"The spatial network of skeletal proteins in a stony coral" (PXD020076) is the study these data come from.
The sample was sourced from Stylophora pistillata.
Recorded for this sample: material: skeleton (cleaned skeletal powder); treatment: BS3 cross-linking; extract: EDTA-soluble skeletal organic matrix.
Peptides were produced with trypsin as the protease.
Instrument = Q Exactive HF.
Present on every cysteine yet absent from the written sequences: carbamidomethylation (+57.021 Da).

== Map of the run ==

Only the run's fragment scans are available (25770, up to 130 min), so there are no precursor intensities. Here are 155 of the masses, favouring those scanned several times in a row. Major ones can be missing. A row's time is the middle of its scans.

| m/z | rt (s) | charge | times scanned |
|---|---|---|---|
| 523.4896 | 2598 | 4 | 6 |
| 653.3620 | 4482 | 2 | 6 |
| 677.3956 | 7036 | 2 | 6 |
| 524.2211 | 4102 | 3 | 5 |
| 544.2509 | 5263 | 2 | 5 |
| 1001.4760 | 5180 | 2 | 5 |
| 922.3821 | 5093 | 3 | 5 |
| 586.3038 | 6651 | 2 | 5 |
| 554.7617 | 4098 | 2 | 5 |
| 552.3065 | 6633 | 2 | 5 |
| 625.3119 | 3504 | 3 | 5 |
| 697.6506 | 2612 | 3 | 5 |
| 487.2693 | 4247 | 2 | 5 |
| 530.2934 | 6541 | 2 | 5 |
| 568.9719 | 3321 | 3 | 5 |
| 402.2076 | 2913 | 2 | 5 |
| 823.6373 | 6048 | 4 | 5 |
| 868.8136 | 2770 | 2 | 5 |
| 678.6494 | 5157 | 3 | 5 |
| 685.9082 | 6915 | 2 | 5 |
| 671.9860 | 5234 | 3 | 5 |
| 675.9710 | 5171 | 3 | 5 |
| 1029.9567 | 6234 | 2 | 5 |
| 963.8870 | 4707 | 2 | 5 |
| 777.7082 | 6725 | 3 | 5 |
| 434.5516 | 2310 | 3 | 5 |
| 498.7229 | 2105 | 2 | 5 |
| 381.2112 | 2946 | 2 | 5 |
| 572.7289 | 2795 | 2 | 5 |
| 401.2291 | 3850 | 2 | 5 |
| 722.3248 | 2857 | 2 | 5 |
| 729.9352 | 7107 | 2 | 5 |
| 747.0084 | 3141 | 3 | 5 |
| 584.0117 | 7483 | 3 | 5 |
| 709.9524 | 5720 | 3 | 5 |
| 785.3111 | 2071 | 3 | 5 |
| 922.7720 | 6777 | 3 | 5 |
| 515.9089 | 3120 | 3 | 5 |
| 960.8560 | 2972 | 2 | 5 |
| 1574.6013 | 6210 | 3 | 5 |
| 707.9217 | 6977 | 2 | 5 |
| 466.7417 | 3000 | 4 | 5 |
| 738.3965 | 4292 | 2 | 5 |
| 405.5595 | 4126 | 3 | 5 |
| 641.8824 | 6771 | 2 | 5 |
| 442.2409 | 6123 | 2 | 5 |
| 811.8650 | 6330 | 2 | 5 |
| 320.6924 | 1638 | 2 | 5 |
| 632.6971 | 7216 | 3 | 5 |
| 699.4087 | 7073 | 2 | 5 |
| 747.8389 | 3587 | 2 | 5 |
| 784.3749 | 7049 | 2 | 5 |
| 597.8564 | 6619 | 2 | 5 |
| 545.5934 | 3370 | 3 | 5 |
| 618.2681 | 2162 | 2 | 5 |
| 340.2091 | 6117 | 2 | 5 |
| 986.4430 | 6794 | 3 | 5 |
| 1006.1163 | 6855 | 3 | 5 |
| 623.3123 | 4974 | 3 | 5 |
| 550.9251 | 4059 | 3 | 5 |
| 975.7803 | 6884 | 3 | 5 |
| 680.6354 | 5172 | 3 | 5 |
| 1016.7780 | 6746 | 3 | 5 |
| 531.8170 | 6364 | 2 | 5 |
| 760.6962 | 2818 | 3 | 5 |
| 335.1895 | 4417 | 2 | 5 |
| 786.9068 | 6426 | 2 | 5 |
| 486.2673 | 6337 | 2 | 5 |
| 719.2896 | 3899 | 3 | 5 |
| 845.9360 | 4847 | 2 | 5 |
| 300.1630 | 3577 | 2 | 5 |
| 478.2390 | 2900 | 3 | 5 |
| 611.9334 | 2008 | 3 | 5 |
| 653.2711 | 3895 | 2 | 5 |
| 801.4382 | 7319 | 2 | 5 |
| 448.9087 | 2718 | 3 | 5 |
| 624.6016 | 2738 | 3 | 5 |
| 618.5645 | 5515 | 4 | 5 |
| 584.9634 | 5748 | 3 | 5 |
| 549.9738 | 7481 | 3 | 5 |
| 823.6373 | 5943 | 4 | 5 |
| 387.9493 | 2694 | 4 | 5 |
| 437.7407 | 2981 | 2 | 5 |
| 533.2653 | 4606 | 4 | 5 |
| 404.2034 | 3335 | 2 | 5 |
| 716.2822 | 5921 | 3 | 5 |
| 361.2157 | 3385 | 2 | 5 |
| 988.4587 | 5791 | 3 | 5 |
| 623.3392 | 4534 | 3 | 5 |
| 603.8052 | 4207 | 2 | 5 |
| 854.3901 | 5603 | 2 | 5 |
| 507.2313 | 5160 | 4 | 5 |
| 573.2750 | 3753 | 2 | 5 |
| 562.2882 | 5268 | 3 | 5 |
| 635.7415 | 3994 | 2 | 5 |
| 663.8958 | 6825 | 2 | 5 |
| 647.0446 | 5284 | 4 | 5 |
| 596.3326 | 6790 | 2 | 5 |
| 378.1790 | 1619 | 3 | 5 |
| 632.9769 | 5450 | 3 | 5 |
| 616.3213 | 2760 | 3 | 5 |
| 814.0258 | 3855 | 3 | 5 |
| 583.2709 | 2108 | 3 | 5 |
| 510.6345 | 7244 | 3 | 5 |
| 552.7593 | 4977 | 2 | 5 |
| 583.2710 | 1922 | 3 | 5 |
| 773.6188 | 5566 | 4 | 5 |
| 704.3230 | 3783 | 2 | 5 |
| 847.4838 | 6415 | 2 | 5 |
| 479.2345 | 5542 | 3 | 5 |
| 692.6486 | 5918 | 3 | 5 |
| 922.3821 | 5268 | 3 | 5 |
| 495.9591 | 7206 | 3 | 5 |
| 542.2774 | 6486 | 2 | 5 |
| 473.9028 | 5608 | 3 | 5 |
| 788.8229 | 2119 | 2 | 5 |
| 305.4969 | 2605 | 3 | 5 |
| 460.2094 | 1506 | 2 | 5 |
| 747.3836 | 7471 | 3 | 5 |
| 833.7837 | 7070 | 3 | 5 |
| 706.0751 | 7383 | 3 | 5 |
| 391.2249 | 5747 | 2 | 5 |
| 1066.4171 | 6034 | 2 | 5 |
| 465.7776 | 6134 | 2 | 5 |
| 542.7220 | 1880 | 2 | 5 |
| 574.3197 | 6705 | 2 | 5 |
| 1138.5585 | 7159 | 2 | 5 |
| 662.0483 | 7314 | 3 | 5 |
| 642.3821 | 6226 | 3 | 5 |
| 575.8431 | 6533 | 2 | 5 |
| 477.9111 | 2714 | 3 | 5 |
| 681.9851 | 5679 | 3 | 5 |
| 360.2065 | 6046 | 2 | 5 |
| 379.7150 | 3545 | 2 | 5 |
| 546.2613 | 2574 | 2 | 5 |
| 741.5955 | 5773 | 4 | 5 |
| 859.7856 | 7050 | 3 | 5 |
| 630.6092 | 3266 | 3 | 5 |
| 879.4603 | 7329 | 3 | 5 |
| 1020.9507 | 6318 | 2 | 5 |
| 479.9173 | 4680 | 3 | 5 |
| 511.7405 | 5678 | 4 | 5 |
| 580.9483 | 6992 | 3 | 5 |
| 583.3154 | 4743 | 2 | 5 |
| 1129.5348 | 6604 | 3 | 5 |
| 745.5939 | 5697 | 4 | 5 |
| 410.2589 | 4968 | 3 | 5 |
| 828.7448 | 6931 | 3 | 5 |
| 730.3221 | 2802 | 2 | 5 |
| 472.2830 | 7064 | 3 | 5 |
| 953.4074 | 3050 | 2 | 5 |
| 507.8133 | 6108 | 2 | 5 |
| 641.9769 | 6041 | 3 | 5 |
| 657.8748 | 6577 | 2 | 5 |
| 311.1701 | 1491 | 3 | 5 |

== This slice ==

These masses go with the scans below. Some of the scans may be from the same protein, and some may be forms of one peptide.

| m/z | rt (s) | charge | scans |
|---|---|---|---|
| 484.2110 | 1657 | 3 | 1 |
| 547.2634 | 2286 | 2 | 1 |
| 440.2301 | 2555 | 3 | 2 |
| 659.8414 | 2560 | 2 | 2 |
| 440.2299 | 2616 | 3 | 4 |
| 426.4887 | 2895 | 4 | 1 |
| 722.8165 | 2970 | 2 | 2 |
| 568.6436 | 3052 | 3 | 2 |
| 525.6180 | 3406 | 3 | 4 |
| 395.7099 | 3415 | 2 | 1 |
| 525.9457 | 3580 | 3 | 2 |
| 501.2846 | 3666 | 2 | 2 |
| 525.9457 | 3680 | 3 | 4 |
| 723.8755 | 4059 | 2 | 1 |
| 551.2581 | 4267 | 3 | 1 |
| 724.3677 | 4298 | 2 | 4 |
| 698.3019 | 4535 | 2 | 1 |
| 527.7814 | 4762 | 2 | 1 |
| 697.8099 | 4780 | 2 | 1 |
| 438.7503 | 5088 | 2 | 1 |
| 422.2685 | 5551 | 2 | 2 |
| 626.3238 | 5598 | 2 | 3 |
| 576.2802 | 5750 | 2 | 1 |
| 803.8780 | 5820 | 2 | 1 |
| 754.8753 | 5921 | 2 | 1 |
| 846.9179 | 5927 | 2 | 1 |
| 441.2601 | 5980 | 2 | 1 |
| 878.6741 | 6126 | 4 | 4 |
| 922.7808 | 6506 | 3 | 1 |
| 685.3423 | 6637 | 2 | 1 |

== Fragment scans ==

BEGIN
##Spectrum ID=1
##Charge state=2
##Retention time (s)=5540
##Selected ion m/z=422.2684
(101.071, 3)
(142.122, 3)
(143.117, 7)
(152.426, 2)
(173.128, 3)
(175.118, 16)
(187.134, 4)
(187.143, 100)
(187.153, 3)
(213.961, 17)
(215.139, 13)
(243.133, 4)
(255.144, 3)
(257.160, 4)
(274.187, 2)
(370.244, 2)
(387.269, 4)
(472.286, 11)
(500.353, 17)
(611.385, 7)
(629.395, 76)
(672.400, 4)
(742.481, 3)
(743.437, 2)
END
Fragment annotation: a2 at 187.143; y5 at 629.395; y4 at 500.353; y1 at 175.118; b2 at 215.139; y5-18 at 611.385; y3 at 387.269; y2-17 at 257.160; internal-LE at 243.133; y6 at 742.481; y2 at 274.187; y3-17 at 370.244
Proposed sequence: TLEILVR (0.95)

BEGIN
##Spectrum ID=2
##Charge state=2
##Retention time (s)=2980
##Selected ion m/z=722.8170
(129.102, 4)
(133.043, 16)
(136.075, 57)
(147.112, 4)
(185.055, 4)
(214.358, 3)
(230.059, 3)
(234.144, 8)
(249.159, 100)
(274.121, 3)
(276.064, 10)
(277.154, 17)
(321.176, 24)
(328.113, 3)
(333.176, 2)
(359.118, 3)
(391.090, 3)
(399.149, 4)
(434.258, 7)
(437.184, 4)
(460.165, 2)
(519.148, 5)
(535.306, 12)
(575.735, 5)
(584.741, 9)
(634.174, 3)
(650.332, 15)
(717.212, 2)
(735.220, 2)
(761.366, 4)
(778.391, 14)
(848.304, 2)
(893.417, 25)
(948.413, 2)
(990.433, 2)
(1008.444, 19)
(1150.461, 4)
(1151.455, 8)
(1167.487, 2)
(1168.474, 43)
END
Fragment annotation: a2 at 249.159; imm. Y at 136.075; y10 at 1168.474; y8 at 893.417; y3 at 321.176; y9 at 1008.444; b2 at 277.154; imm. C(cam) at 133.043; y6 at 650.332; y7 at 778.391; y5 at 535.306; internal-CD at 276.064; y10^2 at 584.741; y10-17 at 1151.455; y2 at 234.144; y4 at 434.258; internal-CDN(deam)Q at 519.148; y10-18^2 at 575.735; y10-18 at 1150.461; b3 at 437.184; y1-18 at 129.102; y7-17 at 761.366; y1 at 147.112; internal-IC at 274.121; internal-DN(deam)Q at 359.118; internal-CDN(deam) at 391.090; internal-N(deam)QDT at 460.165; y9-18 at 990.433
Proposed sequence: YICDN(deam)QDTISSK (0.98)

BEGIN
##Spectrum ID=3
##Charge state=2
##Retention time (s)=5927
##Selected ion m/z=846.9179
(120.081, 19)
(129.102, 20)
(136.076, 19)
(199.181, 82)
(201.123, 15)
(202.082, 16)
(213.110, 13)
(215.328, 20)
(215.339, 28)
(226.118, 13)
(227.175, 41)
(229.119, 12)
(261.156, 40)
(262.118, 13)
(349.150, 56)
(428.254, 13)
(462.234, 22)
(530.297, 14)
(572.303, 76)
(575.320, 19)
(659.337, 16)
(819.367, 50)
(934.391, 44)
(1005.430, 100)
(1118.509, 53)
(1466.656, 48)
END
Fragment annotation: y9 at 1005.430; a2 at 199.181; y5 at 572.303; internal-SNF at 349.150; y10 at 1118.509; y7 at 819.367; y13 at 1466.656; y8 at 934.391; b2 at 227.175; y2 at 261.156; internal-ISNF at 462.234; y1-18 at 129.102; b5 at 575.320; imm. F at 120.081; internal-SN at 202.082; y6 at 659.337; internal-IS at 201.123; internal-NF at 262.118; b4 at 428.254
Proposed sequence: LISNFLADCSPDVNK (0.99)

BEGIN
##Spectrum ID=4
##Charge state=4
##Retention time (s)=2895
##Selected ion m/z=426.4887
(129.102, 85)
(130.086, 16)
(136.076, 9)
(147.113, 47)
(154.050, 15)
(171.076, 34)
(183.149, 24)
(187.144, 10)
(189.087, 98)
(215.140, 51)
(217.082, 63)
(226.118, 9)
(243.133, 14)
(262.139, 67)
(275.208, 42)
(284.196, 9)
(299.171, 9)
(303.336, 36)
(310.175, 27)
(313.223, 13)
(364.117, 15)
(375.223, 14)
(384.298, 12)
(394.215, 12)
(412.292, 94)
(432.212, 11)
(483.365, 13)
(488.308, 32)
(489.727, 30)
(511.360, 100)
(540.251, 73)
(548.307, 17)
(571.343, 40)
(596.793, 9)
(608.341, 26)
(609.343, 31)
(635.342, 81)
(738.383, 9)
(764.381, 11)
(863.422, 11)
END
Fragment annotation: b5 at 511.360; internal-TD-28 at 189.087; b4 at 412.292; y1-18 at 129.102; y6 at 635.342; y10^2 at 540.251; internal-TD at 217.082; internal-IT at 215.140; y1 at 147.113; y2 at 275.208; y9^2 at 489.727; y5 at 548.307; y1-17 at 130.086; a5 at 483.365; b3 at 313.223; a4 at 384.298; y8^2 at 432.212; y8 at 863.422; internal-IT-28 at 187.144; y11^2 at 596.793; internal-ALV at 284.196
Proposed sequence: KALVVITDNNSGTDKK (0.99)

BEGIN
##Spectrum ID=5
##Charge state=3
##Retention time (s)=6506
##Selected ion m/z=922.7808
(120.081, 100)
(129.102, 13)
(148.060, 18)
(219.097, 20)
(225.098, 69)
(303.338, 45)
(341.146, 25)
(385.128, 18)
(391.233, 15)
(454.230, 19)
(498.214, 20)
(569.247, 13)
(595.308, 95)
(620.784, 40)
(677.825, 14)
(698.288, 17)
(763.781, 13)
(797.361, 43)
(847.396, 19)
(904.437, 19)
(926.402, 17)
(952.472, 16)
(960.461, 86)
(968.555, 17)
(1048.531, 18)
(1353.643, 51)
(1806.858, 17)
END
Fragment annotation: imm. F at 120.081; internal-PPLTAD at 595.308; y9 at 960.461; b2 at 225.098; b12 at 1353.643; b7 at 797.361; b11^2 at 620.784; internal-PEN at 341.146; b4 at 498.214; y2 at 219.097; internal-IPEN at 454.230; b15^2 at 847.396; b3 at 385.128; b19-18^2 at 1048.531; y1 at 148.060; b16 at 1806.858; b8 at 926.402; b6 at 698.288; b17^2 at 952.472; b5 at 569.247
Proposed sequence: SHCIAEVEKDAIPENLPPLTADFAE (0.99)

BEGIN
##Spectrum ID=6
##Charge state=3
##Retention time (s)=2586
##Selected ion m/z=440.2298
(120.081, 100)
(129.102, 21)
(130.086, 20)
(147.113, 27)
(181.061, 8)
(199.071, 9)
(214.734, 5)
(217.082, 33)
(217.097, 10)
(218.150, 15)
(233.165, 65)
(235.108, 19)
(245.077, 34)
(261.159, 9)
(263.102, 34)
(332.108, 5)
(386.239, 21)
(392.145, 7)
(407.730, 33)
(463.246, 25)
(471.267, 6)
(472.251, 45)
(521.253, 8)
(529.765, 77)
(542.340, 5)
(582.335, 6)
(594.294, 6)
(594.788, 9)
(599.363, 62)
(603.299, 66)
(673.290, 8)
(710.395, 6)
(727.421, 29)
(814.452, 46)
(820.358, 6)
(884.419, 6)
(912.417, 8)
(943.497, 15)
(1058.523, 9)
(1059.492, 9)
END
Fragment annotation: imm. F at 120.081; y10^2 at 529.765; y11^2 at 603.299; a2 at 233.165; y6 at 599.363; y8 at 814.452; y9^2 at 472.251; internal-FN(deam) at 263.102; internal-N(deam)E at 245.077; internal-ES at 217.082; y8^2 at 407.730; y7 at 727.421; y1 at 147.113; y9-18^2 at 463.246; y1-18 at 129.102; y4 at 386.239; y1-17 at 130.086; internal-FN(deam)-28 at 235.108; y9 at 943.497; y2 at 218.150; internal-ES-18 at 199.071; b2 at 261.159; y10 at 1058.523; y11-17^2 at 594.788; y10-17^2 at 521.253; internal-FN(deam)E at 392.145; y11-18^2 at 594.294; y7-17 at 710.395; y6-17 at 582.335; internal-N(deam)ES at 332.108; y5 at 542.340
Proposed sequence: IFN(deam)ESQGRPAAK (0.99)

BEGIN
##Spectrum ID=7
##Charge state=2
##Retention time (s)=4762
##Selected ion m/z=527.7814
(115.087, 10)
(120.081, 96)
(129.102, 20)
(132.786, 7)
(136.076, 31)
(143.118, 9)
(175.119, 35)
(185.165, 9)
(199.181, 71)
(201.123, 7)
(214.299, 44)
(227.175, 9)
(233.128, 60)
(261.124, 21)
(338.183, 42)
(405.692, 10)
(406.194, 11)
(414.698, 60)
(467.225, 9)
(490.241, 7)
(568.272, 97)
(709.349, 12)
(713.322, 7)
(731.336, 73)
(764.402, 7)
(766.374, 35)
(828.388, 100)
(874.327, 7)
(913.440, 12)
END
Fragment annotation: y6 at 828.388; y4 at 568.272; y5 at 731.336; a2 at 199.181; y6^2 at 414.698; internal-PY-28 at 233.128; y2 at 338.183; y1 at 175.119; imm. Y at 136.076; internal-PY at 261.124; y6-18^2 at 405.692; y3 at 467.225; b2 at 227.175; y5-18 at 713.322
Proposed sequence: LLPYTEYR (0.98)

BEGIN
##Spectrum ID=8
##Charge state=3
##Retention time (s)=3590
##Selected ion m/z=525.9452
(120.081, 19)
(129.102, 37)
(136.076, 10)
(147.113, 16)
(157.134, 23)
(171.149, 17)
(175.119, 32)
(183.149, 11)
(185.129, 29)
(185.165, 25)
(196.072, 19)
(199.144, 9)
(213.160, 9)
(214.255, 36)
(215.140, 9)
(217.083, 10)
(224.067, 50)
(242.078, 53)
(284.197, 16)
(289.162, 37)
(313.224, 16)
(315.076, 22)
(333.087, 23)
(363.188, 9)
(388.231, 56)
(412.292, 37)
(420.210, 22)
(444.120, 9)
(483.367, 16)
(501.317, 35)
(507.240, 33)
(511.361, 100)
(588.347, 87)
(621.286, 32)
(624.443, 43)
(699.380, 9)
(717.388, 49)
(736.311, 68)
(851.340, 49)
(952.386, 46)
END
Against scan 4, this peptide measures about 127.11 Da lighter. Recurring here: that scan's b3, b4, b5 and y1. Moved by the same mass: that scan's y8 to 736.311 (y7 here).
Fragment annotation: b5 at 511.361; y7 at 736.311; y8 at 851.340; y9 at 952.386; b6 at 624.443; y1-18 at 129.102; b4 at 412.292; y5 at 507.240; y6 at 621.286; y4 at 420.210; y1 at 147.113; b3 at 313.224; a5 at 483.367; internal-ALV at 284.197; y3 at 363.188
Proposed sequence: KALVVITDN(deam)NSGTDK (0.95)

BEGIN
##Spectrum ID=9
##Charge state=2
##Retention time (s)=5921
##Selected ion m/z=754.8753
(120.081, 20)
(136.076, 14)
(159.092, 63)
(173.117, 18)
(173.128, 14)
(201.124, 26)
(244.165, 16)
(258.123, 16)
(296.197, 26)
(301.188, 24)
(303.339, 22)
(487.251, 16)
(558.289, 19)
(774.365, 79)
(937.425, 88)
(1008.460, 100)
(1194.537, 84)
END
Fragment annotation: y10 at 1008.460; y9 at 937.425; y11 at 1194.537; y8 at 774.365; imm. W at 159.092; b2 at 201.124; b3-18 at 296.197; y3 at 301.188; y6 at 558.289; internal-WA at 258.123; y2 at 244.165; y5 at 487.251; imm. Y at 136.076; a2 at 173.128
Proposed sequence: ISIWAYSEAGEGPK picked at isotope +1 (0.99)

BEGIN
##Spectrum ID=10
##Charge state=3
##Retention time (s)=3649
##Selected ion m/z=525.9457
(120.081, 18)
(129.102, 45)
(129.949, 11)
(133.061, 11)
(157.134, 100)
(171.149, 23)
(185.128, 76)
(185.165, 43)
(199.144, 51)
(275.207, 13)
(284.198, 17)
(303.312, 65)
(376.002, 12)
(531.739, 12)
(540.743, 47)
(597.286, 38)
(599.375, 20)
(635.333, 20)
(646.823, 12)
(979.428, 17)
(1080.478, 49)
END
Fragment annotation: a2 at 157.134; b2 at 185.128; internal-VV at 199.144; y10 at 1080.478; y10^2 at 540.743; y1-18 at 129.102; y11^2 at 597.286; internal-VV-28 at 171.149; y6 at 635.333; y9 at 979.428; b3 at 284.198; y2 at 275.207; y12^2 at 646.823; y10-18^2 at 531.739
Proposed sequence: ALVVITDNN(deam)SGTDKK (0.50); alternatively ALVVITDN(deam)NSGTDKK (0.45)
Same sequence; the site is what is uncertain.

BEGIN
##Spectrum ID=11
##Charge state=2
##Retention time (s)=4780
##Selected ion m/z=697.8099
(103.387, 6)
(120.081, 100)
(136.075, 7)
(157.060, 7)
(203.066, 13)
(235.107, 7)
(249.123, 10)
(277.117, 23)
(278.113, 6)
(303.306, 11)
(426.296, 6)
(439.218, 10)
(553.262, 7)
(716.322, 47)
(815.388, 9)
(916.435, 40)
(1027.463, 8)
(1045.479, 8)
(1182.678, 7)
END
Fragment annotation: imm. F at 120.081; y5 at 716.322; y7 at 916.435; internal-FE at 277.117; b2 at 203.066; internal-FE-28 at 249.123; y3 at 439.218; y6 at 815.388; y8-18 at 1027.463; y8 at 1045.479; y4 at 553.262; imm. Y at 136.075; internal-YN at 278.113
Proposed sequence: SDFETVYNYEK (0.99)

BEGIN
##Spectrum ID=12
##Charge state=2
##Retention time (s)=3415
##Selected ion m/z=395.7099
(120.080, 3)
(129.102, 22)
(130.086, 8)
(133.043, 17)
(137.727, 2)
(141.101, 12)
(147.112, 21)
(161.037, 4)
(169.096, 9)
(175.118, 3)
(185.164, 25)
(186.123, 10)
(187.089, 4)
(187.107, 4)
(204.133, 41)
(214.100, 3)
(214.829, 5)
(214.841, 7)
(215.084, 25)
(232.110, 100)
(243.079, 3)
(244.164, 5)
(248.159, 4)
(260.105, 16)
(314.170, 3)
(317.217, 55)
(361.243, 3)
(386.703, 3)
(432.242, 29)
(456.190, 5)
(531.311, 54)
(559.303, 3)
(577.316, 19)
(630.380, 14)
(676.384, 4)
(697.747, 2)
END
Fragment annotation: a2 at 232.110; y3 at 317.217; y5 at 531.311; y2 at 204.133; y4 at 432.242; y1-18 at 129.102; y1 at 147.112; a1 at 133.043; b2 at 260.105; y6 at 630.380; y2-18 at 186.123; y1-17 at 130.086; b4-18 at 456.190; y2-17 at 187.107; internal-VVD at 314.170; p-18^2 at 386.703
Proposed sequence: CVVDLGK (0.99)

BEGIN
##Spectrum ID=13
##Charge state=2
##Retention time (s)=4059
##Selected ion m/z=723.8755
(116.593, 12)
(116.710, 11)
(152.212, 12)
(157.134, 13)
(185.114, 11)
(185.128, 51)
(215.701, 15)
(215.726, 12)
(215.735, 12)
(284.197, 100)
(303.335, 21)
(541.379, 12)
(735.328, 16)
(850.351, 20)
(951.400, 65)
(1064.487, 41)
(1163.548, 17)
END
Fragment annotation: b3 at 284.197; y9 at 951.400; b2 at 185.128; y10 at 1064.487; y8 at 850.351; y11 at 1163.548; y7 at 735.328; a2 at 157.134
Proposed sequence: ALVVITDNNSGTDK (0.90)

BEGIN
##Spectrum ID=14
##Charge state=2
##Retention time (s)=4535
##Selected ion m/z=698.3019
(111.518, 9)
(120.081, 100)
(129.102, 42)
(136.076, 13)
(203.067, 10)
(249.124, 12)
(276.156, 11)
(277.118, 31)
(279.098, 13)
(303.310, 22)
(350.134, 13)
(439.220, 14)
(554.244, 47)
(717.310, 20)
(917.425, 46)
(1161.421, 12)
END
Against scan 11, this peptide measures about 0.98 Da heavier. Recurring here: that scan's b2 and y3. Moved by the same mass: scan 11's y4 to 554.244, y5 to 717.310, y7 to 917.425.
Fragment annotation: imm. F at 120.081; y4 at 554.244; y7 at 917.425; y1-18 at 129.102; internal-FE at 277.118; y5 at 717.310; y3 at 439.220; imm. Y at 136.076; internal-YN(deam) at 279.098; b3 at 350.134; internal-FE-28 at 249.124; y2 at 276.156; b2 at 203.067
Proposed sequence: SDFETVYN(deam)YEK (0.99)

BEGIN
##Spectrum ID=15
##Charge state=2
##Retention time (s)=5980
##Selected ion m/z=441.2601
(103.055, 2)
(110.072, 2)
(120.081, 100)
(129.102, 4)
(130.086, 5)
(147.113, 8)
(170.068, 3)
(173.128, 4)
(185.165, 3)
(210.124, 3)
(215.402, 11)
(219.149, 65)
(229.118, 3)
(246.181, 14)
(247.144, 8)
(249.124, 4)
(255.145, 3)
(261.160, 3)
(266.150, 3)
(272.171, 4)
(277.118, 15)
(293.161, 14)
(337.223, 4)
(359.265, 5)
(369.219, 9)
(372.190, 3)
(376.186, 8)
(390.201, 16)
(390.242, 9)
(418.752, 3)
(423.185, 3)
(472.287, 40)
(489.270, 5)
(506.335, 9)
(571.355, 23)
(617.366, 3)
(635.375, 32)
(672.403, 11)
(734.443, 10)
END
Fragment annotation: imm. F at 120.081; a2 at 219.149; y5 at 635.375; internal-EFL at 390.201; internal-EF at 277.118; y2 at 246.181; y6 at 734.443; y4 at 506.335; y1 at 147.113; b2 at 247.144; b3 at 376.186; y3 at 359.265; internal-VEFL at 489.270; y1-17 at 130.086; internal-EF-28 at 249.124; y1-18 at 129.102; internal-EFL-18 at 372.190; y5-18 at 617.366; internal-FL at 261.160; internal-VE at 229.118
Proposed sequence: FVEFLVK (0.99)

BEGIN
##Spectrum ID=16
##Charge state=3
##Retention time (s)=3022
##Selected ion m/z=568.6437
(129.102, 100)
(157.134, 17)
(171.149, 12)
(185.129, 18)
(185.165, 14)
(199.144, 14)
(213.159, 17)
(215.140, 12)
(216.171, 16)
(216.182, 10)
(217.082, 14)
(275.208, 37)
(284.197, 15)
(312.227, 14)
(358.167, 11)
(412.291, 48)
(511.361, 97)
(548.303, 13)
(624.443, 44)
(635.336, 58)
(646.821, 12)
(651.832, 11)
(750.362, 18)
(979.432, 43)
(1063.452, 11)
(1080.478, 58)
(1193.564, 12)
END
Against scan 4, this peptide measures about 0.98 Da heavier. The peaks in common include that scan's b4, b5, y2, y5 and y6.
Fragment annotation: y1-18 at 129.102; b5 at 511.361; y6 at 635.336; y10 at 1080.478; b4 at 412.291; b6 at 624.443; y9 at 979.432; y2 at 275.208; internal-AL at 185.129; y7 at 750.362; internal-AL-28 at 157.134; internal-LV at 213.159; internal-ALV at 284.197; internal-LVV at 312.227; internal-LV-28 at 185.165; internal-TD at 217.082; internal-VV at 199.144; y5 at 548.303; y11 at 1193.564; internal-VV-28 at 171.149; y12^2 at 646.821; internal-IT at 215.140; y10-17 at 1063.452
Proposed sequence: KALVVITDNN(deam)SGTDKK (0.95)

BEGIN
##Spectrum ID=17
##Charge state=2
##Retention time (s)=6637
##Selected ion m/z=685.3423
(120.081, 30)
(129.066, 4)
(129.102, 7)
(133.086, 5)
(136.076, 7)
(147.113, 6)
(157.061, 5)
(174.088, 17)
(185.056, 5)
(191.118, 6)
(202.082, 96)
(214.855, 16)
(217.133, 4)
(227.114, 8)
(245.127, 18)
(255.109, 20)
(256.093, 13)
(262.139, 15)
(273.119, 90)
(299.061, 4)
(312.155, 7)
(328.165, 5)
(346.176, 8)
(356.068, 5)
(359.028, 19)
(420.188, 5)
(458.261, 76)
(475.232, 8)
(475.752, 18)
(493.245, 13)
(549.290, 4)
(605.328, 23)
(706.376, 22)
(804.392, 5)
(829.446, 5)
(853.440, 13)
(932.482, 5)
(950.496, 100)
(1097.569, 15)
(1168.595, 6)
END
Fragment annotation: y8 at 950.496; b2 at 202.082; b3 at 273.119; y4 at 458.261; imm. F at 120.081; y5 at 605.328; y6 at 706.376; b3-18 at 255.109; a3 at 245.127; y8^2 at 475.752; a2 at 174.088; y2 at 262.139; y9 at 1097.569; b3-17 at 256.093; y7 at 853.440; internal-FPFT at 493.245; internal-PFT at 346.176; y1-18 at 129.102; internal-PVD at 312.155; y1 at 147.113; y10 at 1168.595; internal-PFT-18 at 328.165; y8-18 at 932.482; b4 at 420.188; b2-17 at 185.056; y9^2 at 549.290
Proposed sequence: NSAFPFTFPVDK (0.75); alternatively other (0.25)

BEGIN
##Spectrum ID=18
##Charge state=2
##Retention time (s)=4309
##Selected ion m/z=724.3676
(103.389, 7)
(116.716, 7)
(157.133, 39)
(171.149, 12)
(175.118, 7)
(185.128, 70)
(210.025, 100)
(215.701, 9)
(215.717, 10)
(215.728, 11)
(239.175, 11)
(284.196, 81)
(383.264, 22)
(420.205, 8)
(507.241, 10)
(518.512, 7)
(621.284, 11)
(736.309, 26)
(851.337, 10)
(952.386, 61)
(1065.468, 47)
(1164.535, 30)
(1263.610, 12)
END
Compared with scan 13, this peptide measures about 0.98 Da heavier. Shared peaks include that scan's b2 and b3. Moved by the same mass: that scan's y7 to 736.309, y8 to 851.337, y9 to 952.386, y10 to 1065.468, y11 to 1164.535.
Fragment annotation: b3 at 284.196; b2 at 185.128; y9 at 952.386; y10 at 1065.468; a2 at 157.133; y11 at 1164.535; y7 at 736.309; b4 at 383.264; y12 at 1263.610; y6 at 621.284; y8 at 851.337; y5 at 507.241; y4 at 420.205
Proposed sequence: ALVVITDN(deam)NSGTDK (0.85); alternatively ALVVITDNN(deam)SGTDK (0.10)
Same sequence; the site is what is uncertain.

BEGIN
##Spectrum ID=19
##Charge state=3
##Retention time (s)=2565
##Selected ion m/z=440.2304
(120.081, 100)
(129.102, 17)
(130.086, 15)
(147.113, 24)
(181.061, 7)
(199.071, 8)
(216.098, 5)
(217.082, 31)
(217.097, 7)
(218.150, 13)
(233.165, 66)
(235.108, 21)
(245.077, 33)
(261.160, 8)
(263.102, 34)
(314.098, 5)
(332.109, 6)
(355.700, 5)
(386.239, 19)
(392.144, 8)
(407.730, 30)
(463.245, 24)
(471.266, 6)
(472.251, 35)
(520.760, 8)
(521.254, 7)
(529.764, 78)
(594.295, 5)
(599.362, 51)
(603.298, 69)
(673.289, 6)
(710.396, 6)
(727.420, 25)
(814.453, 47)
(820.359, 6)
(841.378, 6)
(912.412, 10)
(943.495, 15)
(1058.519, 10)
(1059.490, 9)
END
The same precursor as scan 6 and at about the same time. Shared peaks include that scan's y7, y8, y8^2, y9, y9^2, y10, y10^2 and y11^2.
Fragment annotation: imm. F at 120.081; y10^2 at 529.764; y11^2 at 603.298; a2 at 233.165; y6 at 599.362; y8 at 814.453; y9^2 at 472.251; internal-FN(deam) at 263.102; internal-N(deam)E at 245.077; internal-ES at 217.082; y8^2 at 407.730; y7 at 727.420; y9-18^2 at 463.245; y1 at 147.113; internal-FN(deam)-28 at 235.108; y4 at 386.239; y1-18 at 129.102; y9 at 943.495; y1-17 at 130.086; y2 at 218.150; y10 at 1058.519; internal-ES-18 at 199.071; b2 at 261.160; y10-18^2 at 520.760; internal-FN(deam)E at 392.144; y10-17^2 at 521.254; y7-17 at 710.396; internal-N(deam)ES at 332.109; internal-SQ at 216.098; y11-18^2 at 594.295; y7-17^2 at 355.700; internal-N(deam)ES-18 at 314.098
Proposed sequence: IFN(deam)ESQGRPAAK (0.99)

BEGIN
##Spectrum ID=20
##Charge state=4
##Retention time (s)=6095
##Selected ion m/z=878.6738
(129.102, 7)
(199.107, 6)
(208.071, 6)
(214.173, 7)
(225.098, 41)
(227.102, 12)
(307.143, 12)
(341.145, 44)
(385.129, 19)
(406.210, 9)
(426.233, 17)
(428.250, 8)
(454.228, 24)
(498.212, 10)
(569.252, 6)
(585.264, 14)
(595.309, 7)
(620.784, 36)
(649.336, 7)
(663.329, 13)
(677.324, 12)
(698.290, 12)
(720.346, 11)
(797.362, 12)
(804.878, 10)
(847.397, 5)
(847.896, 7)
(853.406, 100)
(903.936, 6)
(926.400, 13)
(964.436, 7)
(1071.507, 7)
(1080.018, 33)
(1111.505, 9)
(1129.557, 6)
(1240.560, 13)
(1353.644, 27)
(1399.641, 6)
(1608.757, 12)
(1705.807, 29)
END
Against scan 5, this peptide measures about 745.35 Da heavier. Recurring here: scan 5's b4, b5, b6, b7, b8, b11^2, b12 and b15^2. Shifted by that mass: that scan's y2 to 964.436 (y8 here), y9 to 1705.807 (y15 here).
Fragment annotation: y15^2 at 853.406; internal-PEN at 341.145; b2 at 225.098; b11^2 at 620.784; y19^2 at 1080.018; y15 at 1705.807; b12 at 1353.644; internal-IPEN at 454.228; b3 at 385.129; b10^2 at 585.264; b11 at 1240.560; b8 at 926.400; b7 at 797.362; b6 at 698.290; internal-PE at 227.102; y2 at 307.143; y14 at 1608.757; b12^2 at 677.324; y19^3 at 720.346; b4 at 498.212; y14^2 at 804.878; y3 at 406.210; y9 at 1111.505; internal-KDAI at 428.250; y8 at 964.436; y1-18 at 129.102; b15^2 isotope at 847.896; y5 at 649.336; internal-PPLTAD at 595.309; y19-17^2 at 1071.507; b16^2 at 903.936; b5 at 569.252; internal-PE-28 at 199.107; b15^2 at 847.397
Proposed sequence: SHCIAEVEKDAIPENLPPLTADFAEDKDVCK (0.99)

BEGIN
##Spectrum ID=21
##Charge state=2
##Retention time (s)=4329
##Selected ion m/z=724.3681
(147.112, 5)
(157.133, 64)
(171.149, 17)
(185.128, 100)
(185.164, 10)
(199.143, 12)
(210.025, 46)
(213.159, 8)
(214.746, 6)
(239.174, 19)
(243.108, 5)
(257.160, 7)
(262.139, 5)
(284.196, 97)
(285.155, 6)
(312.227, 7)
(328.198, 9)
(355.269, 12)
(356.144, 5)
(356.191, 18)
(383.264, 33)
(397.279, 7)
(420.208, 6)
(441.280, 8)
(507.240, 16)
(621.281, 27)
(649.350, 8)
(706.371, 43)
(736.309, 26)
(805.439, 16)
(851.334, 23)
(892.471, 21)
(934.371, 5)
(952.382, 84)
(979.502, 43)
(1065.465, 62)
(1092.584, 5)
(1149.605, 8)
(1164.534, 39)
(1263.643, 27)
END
Same precursor as scan 18 and at about the same time. The peaks in common include that scan's y4, y5, y6, y7, y8, y9, y10 and y11.
Fragment annotation: b2 at 185.128; b3 at 284.196; y9 at 952.382; a2 at 157.133; y10 at 1065.465; y11 at 1164.534; b4 at 383.264; y6 at 621.281; y7 at 736.309; y8 at 851.334; internal-VV-28 at 171.149; y5 at 507.240; internal-VV at 199.143; a4 at 355.269; internal-LV-28 at 185.164; internal-LV at 213.159; internal-LVV at 312.227; y4 at 420.208; y9-18 at 934.371; y1 at 147.112; y2 at 262.139
Proposed sequence: ALVVITDN(deam)NSGTDK (0.95)

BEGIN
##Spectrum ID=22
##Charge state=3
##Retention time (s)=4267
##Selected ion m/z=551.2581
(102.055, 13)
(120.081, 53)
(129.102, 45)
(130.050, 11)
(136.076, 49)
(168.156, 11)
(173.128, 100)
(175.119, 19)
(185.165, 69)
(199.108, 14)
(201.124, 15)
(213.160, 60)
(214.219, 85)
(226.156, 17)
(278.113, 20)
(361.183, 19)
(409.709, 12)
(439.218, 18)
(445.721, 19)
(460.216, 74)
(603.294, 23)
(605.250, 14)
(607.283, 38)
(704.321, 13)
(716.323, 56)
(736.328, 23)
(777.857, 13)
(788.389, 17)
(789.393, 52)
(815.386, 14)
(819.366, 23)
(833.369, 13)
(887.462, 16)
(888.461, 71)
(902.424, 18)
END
Against scan 11, the neutral mass is about 257.15 Da heavier. Recurring here: scan 11's y3, y5 and y6. Moved by the same mass: that scan's b2 to 460.216 (b4 here).
Fragment annotation: b4 at 460.216; y5 at 716.323; imm. F at 120.081; imm. Y at 136.076; y1-18 at 129.102; b5 at 607.283; b6 at 736.328; b7-18 at 819.366; y3 at 439.218; y6 at 815.386; imm. E at 102.055
Proposed sequence: TRSDFETVYNYEK (0.99)

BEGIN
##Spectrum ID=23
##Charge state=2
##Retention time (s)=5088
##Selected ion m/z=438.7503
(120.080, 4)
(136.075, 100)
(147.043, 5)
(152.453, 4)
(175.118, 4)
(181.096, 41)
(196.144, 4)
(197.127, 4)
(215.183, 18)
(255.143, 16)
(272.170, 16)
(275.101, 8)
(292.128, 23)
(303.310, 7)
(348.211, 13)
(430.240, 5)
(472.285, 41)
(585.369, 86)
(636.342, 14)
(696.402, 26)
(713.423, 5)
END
Fragment annotation: imm. Y at 136.075; y5 at 585.369; y4 at 472.285; y6-17 at 696.402; b2 at 292.128; y2-17 at 255.143; y2 at 272.170; y6-18^2 at 348.211; b2-17 at 275.101; y6 at 713.423; y1 at 175.118
Proposed sequence: YQLSLPR (0.99)

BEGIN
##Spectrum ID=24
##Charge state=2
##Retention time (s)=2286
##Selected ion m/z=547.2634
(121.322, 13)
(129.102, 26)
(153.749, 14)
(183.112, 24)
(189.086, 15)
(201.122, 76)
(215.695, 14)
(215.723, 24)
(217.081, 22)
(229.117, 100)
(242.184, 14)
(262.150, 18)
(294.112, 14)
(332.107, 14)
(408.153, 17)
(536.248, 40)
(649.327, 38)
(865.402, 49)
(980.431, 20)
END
Fragment annotation: b2 at 229.117; a2 at 201.122; y7 at 865.402; y4 at 536.248; y5 at 649.327; internal-SE at 217.081; y8 at 980.431; y3 at 408.153; internal-SE-28 at 189.086; y2 at 294.112; internal-DSE at 332.107; internal-LK at 242.184
Proposed sequence: LDSELKNM(ox)Q (0.99)

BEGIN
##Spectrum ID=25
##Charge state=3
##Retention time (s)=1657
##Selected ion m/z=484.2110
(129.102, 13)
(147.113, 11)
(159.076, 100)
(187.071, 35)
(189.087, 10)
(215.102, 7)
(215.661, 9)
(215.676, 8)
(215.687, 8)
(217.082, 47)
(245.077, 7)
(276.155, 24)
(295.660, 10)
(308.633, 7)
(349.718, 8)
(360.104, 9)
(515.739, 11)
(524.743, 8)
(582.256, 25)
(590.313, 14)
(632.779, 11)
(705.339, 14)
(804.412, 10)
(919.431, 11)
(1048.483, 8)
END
Fragment annotation: a2 at 159.076; internal-TD at 217.082; b2 at 187.071; y10^2 at 582.256; y2 at 276.155; y5 at 590.313; y6 at 705.339; y1-18 at 129.102; y1 at 147.113; y11^2 at 632.779; y9-18^2 at 515.739; y8 at 919.431; y7 at 804.412; y5^2 at 295.660; internal-TD-28 at 189.087; internal-DED at 360.104; y9 at 1048.483; y9^2 at 524.743; internal-DV at 215.102; internal-DE at 245.077
Proposed sequence: DATDEDVDGKEEK (0.99)

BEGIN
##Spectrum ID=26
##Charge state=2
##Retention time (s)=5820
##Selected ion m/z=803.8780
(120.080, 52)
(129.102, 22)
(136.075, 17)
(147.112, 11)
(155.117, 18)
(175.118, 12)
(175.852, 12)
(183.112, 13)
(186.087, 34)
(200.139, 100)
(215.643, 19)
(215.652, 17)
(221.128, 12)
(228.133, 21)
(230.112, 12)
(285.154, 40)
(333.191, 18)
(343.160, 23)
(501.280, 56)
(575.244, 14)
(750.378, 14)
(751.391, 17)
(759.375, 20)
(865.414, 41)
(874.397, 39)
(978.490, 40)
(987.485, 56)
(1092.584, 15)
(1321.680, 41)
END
Fragment annotation: a2 at 200.139; y9 at 987.485; y4 at 501.280; y8 at 874.397; b3 at 343.160; y1-18 at 129.102; b2 at 228.133; y7 at 759.375; y2 at 333.191; imm. Y at 136.075; y1 at 147.112
Proposed sequence: NLDNYLDSGNPAWK (0.99)

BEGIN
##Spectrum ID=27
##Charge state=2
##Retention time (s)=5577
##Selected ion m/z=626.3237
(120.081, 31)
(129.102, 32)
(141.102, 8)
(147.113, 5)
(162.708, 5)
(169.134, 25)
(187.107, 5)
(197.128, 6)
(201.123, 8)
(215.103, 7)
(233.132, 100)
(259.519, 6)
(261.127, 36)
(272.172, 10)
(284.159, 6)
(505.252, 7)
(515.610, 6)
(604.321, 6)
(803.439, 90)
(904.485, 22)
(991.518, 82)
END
Fragment annotation: a2 at 233.132; y7 at 803.439; y9 at 991.518; b2 at 261.127; imm. F at 120.081; y8 at 904.485; y2 at 272.172; internal-IS at 201.123; b2-64 at 197.128; b3-64 at 284.159
Proposed sequence: M(ox)ISTPSSFIPR (0.85); alternatively other (0.15)

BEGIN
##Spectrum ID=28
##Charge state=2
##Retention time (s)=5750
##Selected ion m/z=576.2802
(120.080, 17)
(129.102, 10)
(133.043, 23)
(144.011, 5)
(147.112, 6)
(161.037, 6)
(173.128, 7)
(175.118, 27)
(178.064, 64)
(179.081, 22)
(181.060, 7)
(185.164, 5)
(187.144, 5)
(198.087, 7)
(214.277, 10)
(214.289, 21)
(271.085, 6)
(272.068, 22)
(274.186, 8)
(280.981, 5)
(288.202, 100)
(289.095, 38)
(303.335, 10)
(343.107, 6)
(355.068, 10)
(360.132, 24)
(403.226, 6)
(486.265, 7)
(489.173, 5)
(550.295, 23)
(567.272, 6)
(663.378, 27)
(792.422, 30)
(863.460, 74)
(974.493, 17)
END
Fragment annotation: y2 at 288.202; y7 at 863.460; b2 at 289.095; y6 at 792.422; y1 at 175.118; y5 at 663.378; b3 at 360.132; y4 at 550.295; a1 at 133.043; b2-17 at 272.068; y8-17 at 974.493; imm. F at 120.080; p-18^2 at 567.272; b2-18 at 271.085; y3 at 403.226; b3-17 at 343.107; b4 at 489.173
Proposed sequence: CQAELFDLR (0.99)

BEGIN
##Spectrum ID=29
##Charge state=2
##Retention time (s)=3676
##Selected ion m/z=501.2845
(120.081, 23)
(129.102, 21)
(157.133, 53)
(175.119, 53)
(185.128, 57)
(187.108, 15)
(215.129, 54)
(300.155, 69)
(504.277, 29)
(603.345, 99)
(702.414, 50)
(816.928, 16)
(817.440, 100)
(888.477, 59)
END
Fragment annotation: y7 at 817.440; y5 at 603.345; b3 at 300.155; y8 at 888.477; b2 at 185.128; y1 at 175.119; a2 at 157.133; y6 at 702.414; y4 at 504.277
Proposed sequence: IADVVVTER (0.99)

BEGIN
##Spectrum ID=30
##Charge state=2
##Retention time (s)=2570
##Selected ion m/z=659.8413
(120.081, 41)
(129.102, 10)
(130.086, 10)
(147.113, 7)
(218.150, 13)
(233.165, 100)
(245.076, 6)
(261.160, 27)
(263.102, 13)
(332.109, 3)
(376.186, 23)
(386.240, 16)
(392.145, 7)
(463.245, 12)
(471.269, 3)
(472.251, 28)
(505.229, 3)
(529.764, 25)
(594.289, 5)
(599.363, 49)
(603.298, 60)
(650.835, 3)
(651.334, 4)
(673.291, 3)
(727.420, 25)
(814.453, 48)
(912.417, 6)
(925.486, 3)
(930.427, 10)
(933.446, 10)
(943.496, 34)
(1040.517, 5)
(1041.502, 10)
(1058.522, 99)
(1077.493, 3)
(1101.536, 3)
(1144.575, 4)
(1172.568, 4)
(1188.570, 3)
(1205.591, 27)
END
The same neutral mass as scan 6, in a different charge state and at about the same time. Shared peaks include that scan's y6, y7, y8, y9, y9^2, y10, y10^2 and y11^2.
Fragment annotation: a2 at 233.165; y10 at 1058.522; y11^2 at 603.298; y6 at 599.363; y8 at 814.453; imm. F at 120.081; y9 at 943.496; y9^2 at 472.251; b2 at 261.160; y11 at 1205.591; y7 at 727.420; y10^2 at 529.764; b3 at 376.186; y4 at 386.240; y2 at 218.150; internal-FN(deam) at 263.102; y9-18^2 at 463.245; b8 at 933.446; y1-17 at 130.086; y1-18 at 129.102; y10-17 at 1041.502; internal-FN(deam)E at 392.145; y1 at 147.113; internal-N(deam)E at 245.076; y10-18 at 1040.517; y11-18^2 at 594.289; a11 at 1144.575; b11 at 1172.568; p-17^2 at 651.334; p-18^2 at 650.835; b4 at 505.229; internal-N(deam)ES at 332.109; b10 at 1101.536; y9-18 at 925.486; y11-17 at 1188.570
Proposed sequence: IFN(deam)ESQGRPAAK (0.99)

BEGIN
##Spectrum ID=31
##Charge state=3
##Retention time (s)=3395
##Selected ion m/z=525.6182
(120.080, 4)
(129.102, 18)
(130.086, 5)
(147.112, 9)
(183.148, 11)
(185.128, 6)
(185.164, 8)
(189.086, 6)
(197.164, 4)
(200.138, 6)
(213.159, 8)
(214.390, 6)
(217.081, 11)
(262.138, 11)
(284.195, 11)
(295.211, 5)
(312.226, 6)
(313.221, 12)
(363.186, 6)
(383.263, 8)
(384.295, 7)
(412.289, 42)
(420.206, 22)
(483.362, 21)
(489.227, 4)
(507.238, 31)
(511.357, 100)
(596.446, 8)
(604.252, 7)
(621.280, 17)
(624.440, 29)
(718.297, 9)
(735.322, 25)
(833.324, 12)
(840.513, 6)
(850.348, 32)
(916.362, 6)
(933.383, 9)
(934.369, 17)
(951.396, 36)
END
Relative to scan 8, this peptide measures about 0.98 Da lighter. Shared peaks include that scan's b4, b5, b6, y1, y3, y4, y5 and y6. Shifted by that mass: scan 8's y7 to 735.322, y8 to 850.348, y9 to 951.396.
Fragment annotation: b5 at 511.357; b4 at 412.289; y9 at 951.396; y8 at 850.348; y5 at 507.238; b6 at 624.440; y7 at 735.322; y4 at 420.206; a5 at 483.362; y1-18 at 129.102; y9-17 at 934.369; y6 at 621.280; y8-17 at 833.324; b3 at 313.221; internal-ALV at 284.195; internal-TD at 217.081; y2 at 262.138; y7-17 at 718.297; y1 at 147.112; y9-18 at 933.383; internal-LV at 213.159; internal-LV-28 at 185.164; a6 at 596.446; internal-ALVV at 383.263; y6-17 at 604.252; a4 at 384.295; b8 at 840.513; y3 at 363.186; internal-LVV at 312.226; b2 at 200.138; internal-TD-28 at 189.086; internal-AL at 185.128; y1-17 at 130.086; b3-18 at 295.211; y5-18 at 489.227
Proposed sequence: KALVVITDNNSGTDK (0.99)

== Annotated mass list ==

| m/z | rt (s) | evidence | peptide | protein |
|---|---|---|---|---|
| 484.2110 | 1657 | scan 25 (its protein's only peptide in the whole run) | DATDEDVDGKEEK | Uncharacterized protein (A0A2B4RLP9) (rests on one peptide) |
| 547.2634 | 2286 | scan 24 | LDSELKNM(ox)Q | KRT1 of Homo sapiens (or a close relative), a contaminant |
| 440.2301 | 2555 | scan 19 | IFN(deam)ESQGRPAAK | Hemicentin-like protein (M1HHN9) |
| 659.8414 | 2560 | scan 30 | IFN(deam)ESQGRPAAK | Hemicentin-like protein (M1HHN9) |
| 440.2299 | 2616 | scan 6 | IFN(deam)ESQGRPAAK | Hemicentin-like protein (M1HHN9) |
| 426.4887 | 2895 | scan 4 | KALVVITDNNSGTDKK | Hemicentin-like protein (M1HHN9) |
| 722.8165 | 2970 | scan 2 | YICDN(deam)QDTISSK | ALB of Bos taurus, a contaminant |
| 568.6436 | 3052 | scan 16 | KALVVITDNN(deam)SGTDKK | Hemicentin-like protein (M1HHN9) |
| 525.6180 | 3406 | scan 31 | KALVVITDNNSGTDK | Hemicentin-like protein (M1HHN9) |
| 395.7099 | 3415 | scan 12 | CVVDLGK | GLG1 |
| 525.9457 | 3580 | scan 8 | KALVVITDN(deam)NSGTDK | Hemicentin-like protein (M1HHN9) |
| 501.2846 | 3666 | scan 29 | IADVVVTER | SORL1 |
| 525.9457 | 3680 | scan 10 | ALVVITDNN(deam)SGTDKK (site uncertain) | Hemicentin-like protein (M1HHN9) |
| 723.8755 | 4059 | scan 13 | ALVVITDNNSGTDK | Hemicentin-like protein (M1HHN9) |
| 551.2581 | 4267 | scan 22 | TRSDFETVYNYEK | Uncharacterized protein (A0A2B4SDS8) |
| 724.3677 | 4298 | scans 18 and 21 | ALVVITDN(deam)NSGTDK | Hemicentin-like protein (M1HHN9) |
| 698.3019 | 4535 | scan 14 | SDFETVYN(deam)YEK | Uncharacterized protein (A0A2B4SDS8) |
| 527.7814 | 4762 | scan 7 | LLPYTEYR | MUC4 |
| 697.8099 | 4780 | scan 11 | SDFETVYNYEK | Uncharacterized protein (A0A2B4SDS8) |
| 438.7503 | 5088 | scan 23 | YQLSLPR | SORL1 |
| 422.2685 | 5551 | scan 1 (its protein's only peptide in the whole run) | TLEILVR | Vitellogenin domain-containing protein (A0A2B4RUM0) (rests on one peptide) |
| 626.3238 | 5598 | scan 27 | M(ox)ISTPSSFIPR | Vitellogenin (A0A2B4SSW5) |
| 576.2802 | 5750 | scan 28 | CQAELFDLR | GLG1 |
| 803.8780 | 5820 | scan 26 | NLDNYLDSGNPAWK | GPR112 |
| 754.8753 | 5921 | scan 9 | ISIWAYSEAGEGPK picked at isotope +1 | SORL1 |
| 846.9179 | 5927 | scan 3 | LISNFLADCSPDVNK | GLG1 |
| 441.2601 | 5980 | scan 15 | FVEFLVK | Glycosyltransferase STELLO1 (A0A2B4SCG2) |
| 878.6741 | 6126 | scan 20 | SHCIAEVEKDAIPENLPPLTADFAEDKDVCK | ALB of Bos taurus, a contaminant |
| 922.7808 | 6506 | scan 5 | SHCIAEVEKDAIPENLPPLTADFAE | ALB of Bos taurus, a contaminant |
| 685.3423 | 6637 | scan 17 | NSAFPFTFPVDK (uncertain) | - |

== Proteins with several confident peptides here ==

- Scans 2, 5 and 20: 3 peptides of Albumin (ALB, P02769, Bos taurus), a common contaminant. These scans cover residues 286-297 and 310-340 of its 607 residues.
- Scans 3, 12 and 28: 3 peptides of Golgi apparatus protein 1 (GLG1, A0A2B4RWU0). These scans cover residues 206-220, 561-569 and 785-791 of its 1309 residues.
- Scans 4, 6, 8, 10, 13, 16, 18, 19, 21, 30 and 31: 5 peptides of Hemicentin-like protein (g11674, M1HHN9). These scans cover residues 373-400 of its 424 residues.
- Scans 9, 23 and 29: 3 peptides of Sortilin-related receptor (SORL1, A0A2B4RNG0). These scans cover residues 737-743, 1551-1564 and 1814-1822 of its 1988 residues.
- Scans 11, 14 and 22: 2 peptides of Uncharacterized protein (AWC38_SpisGene8021, A0A2B4SDS8). These scans cover residues 54-66 of its 275 residues.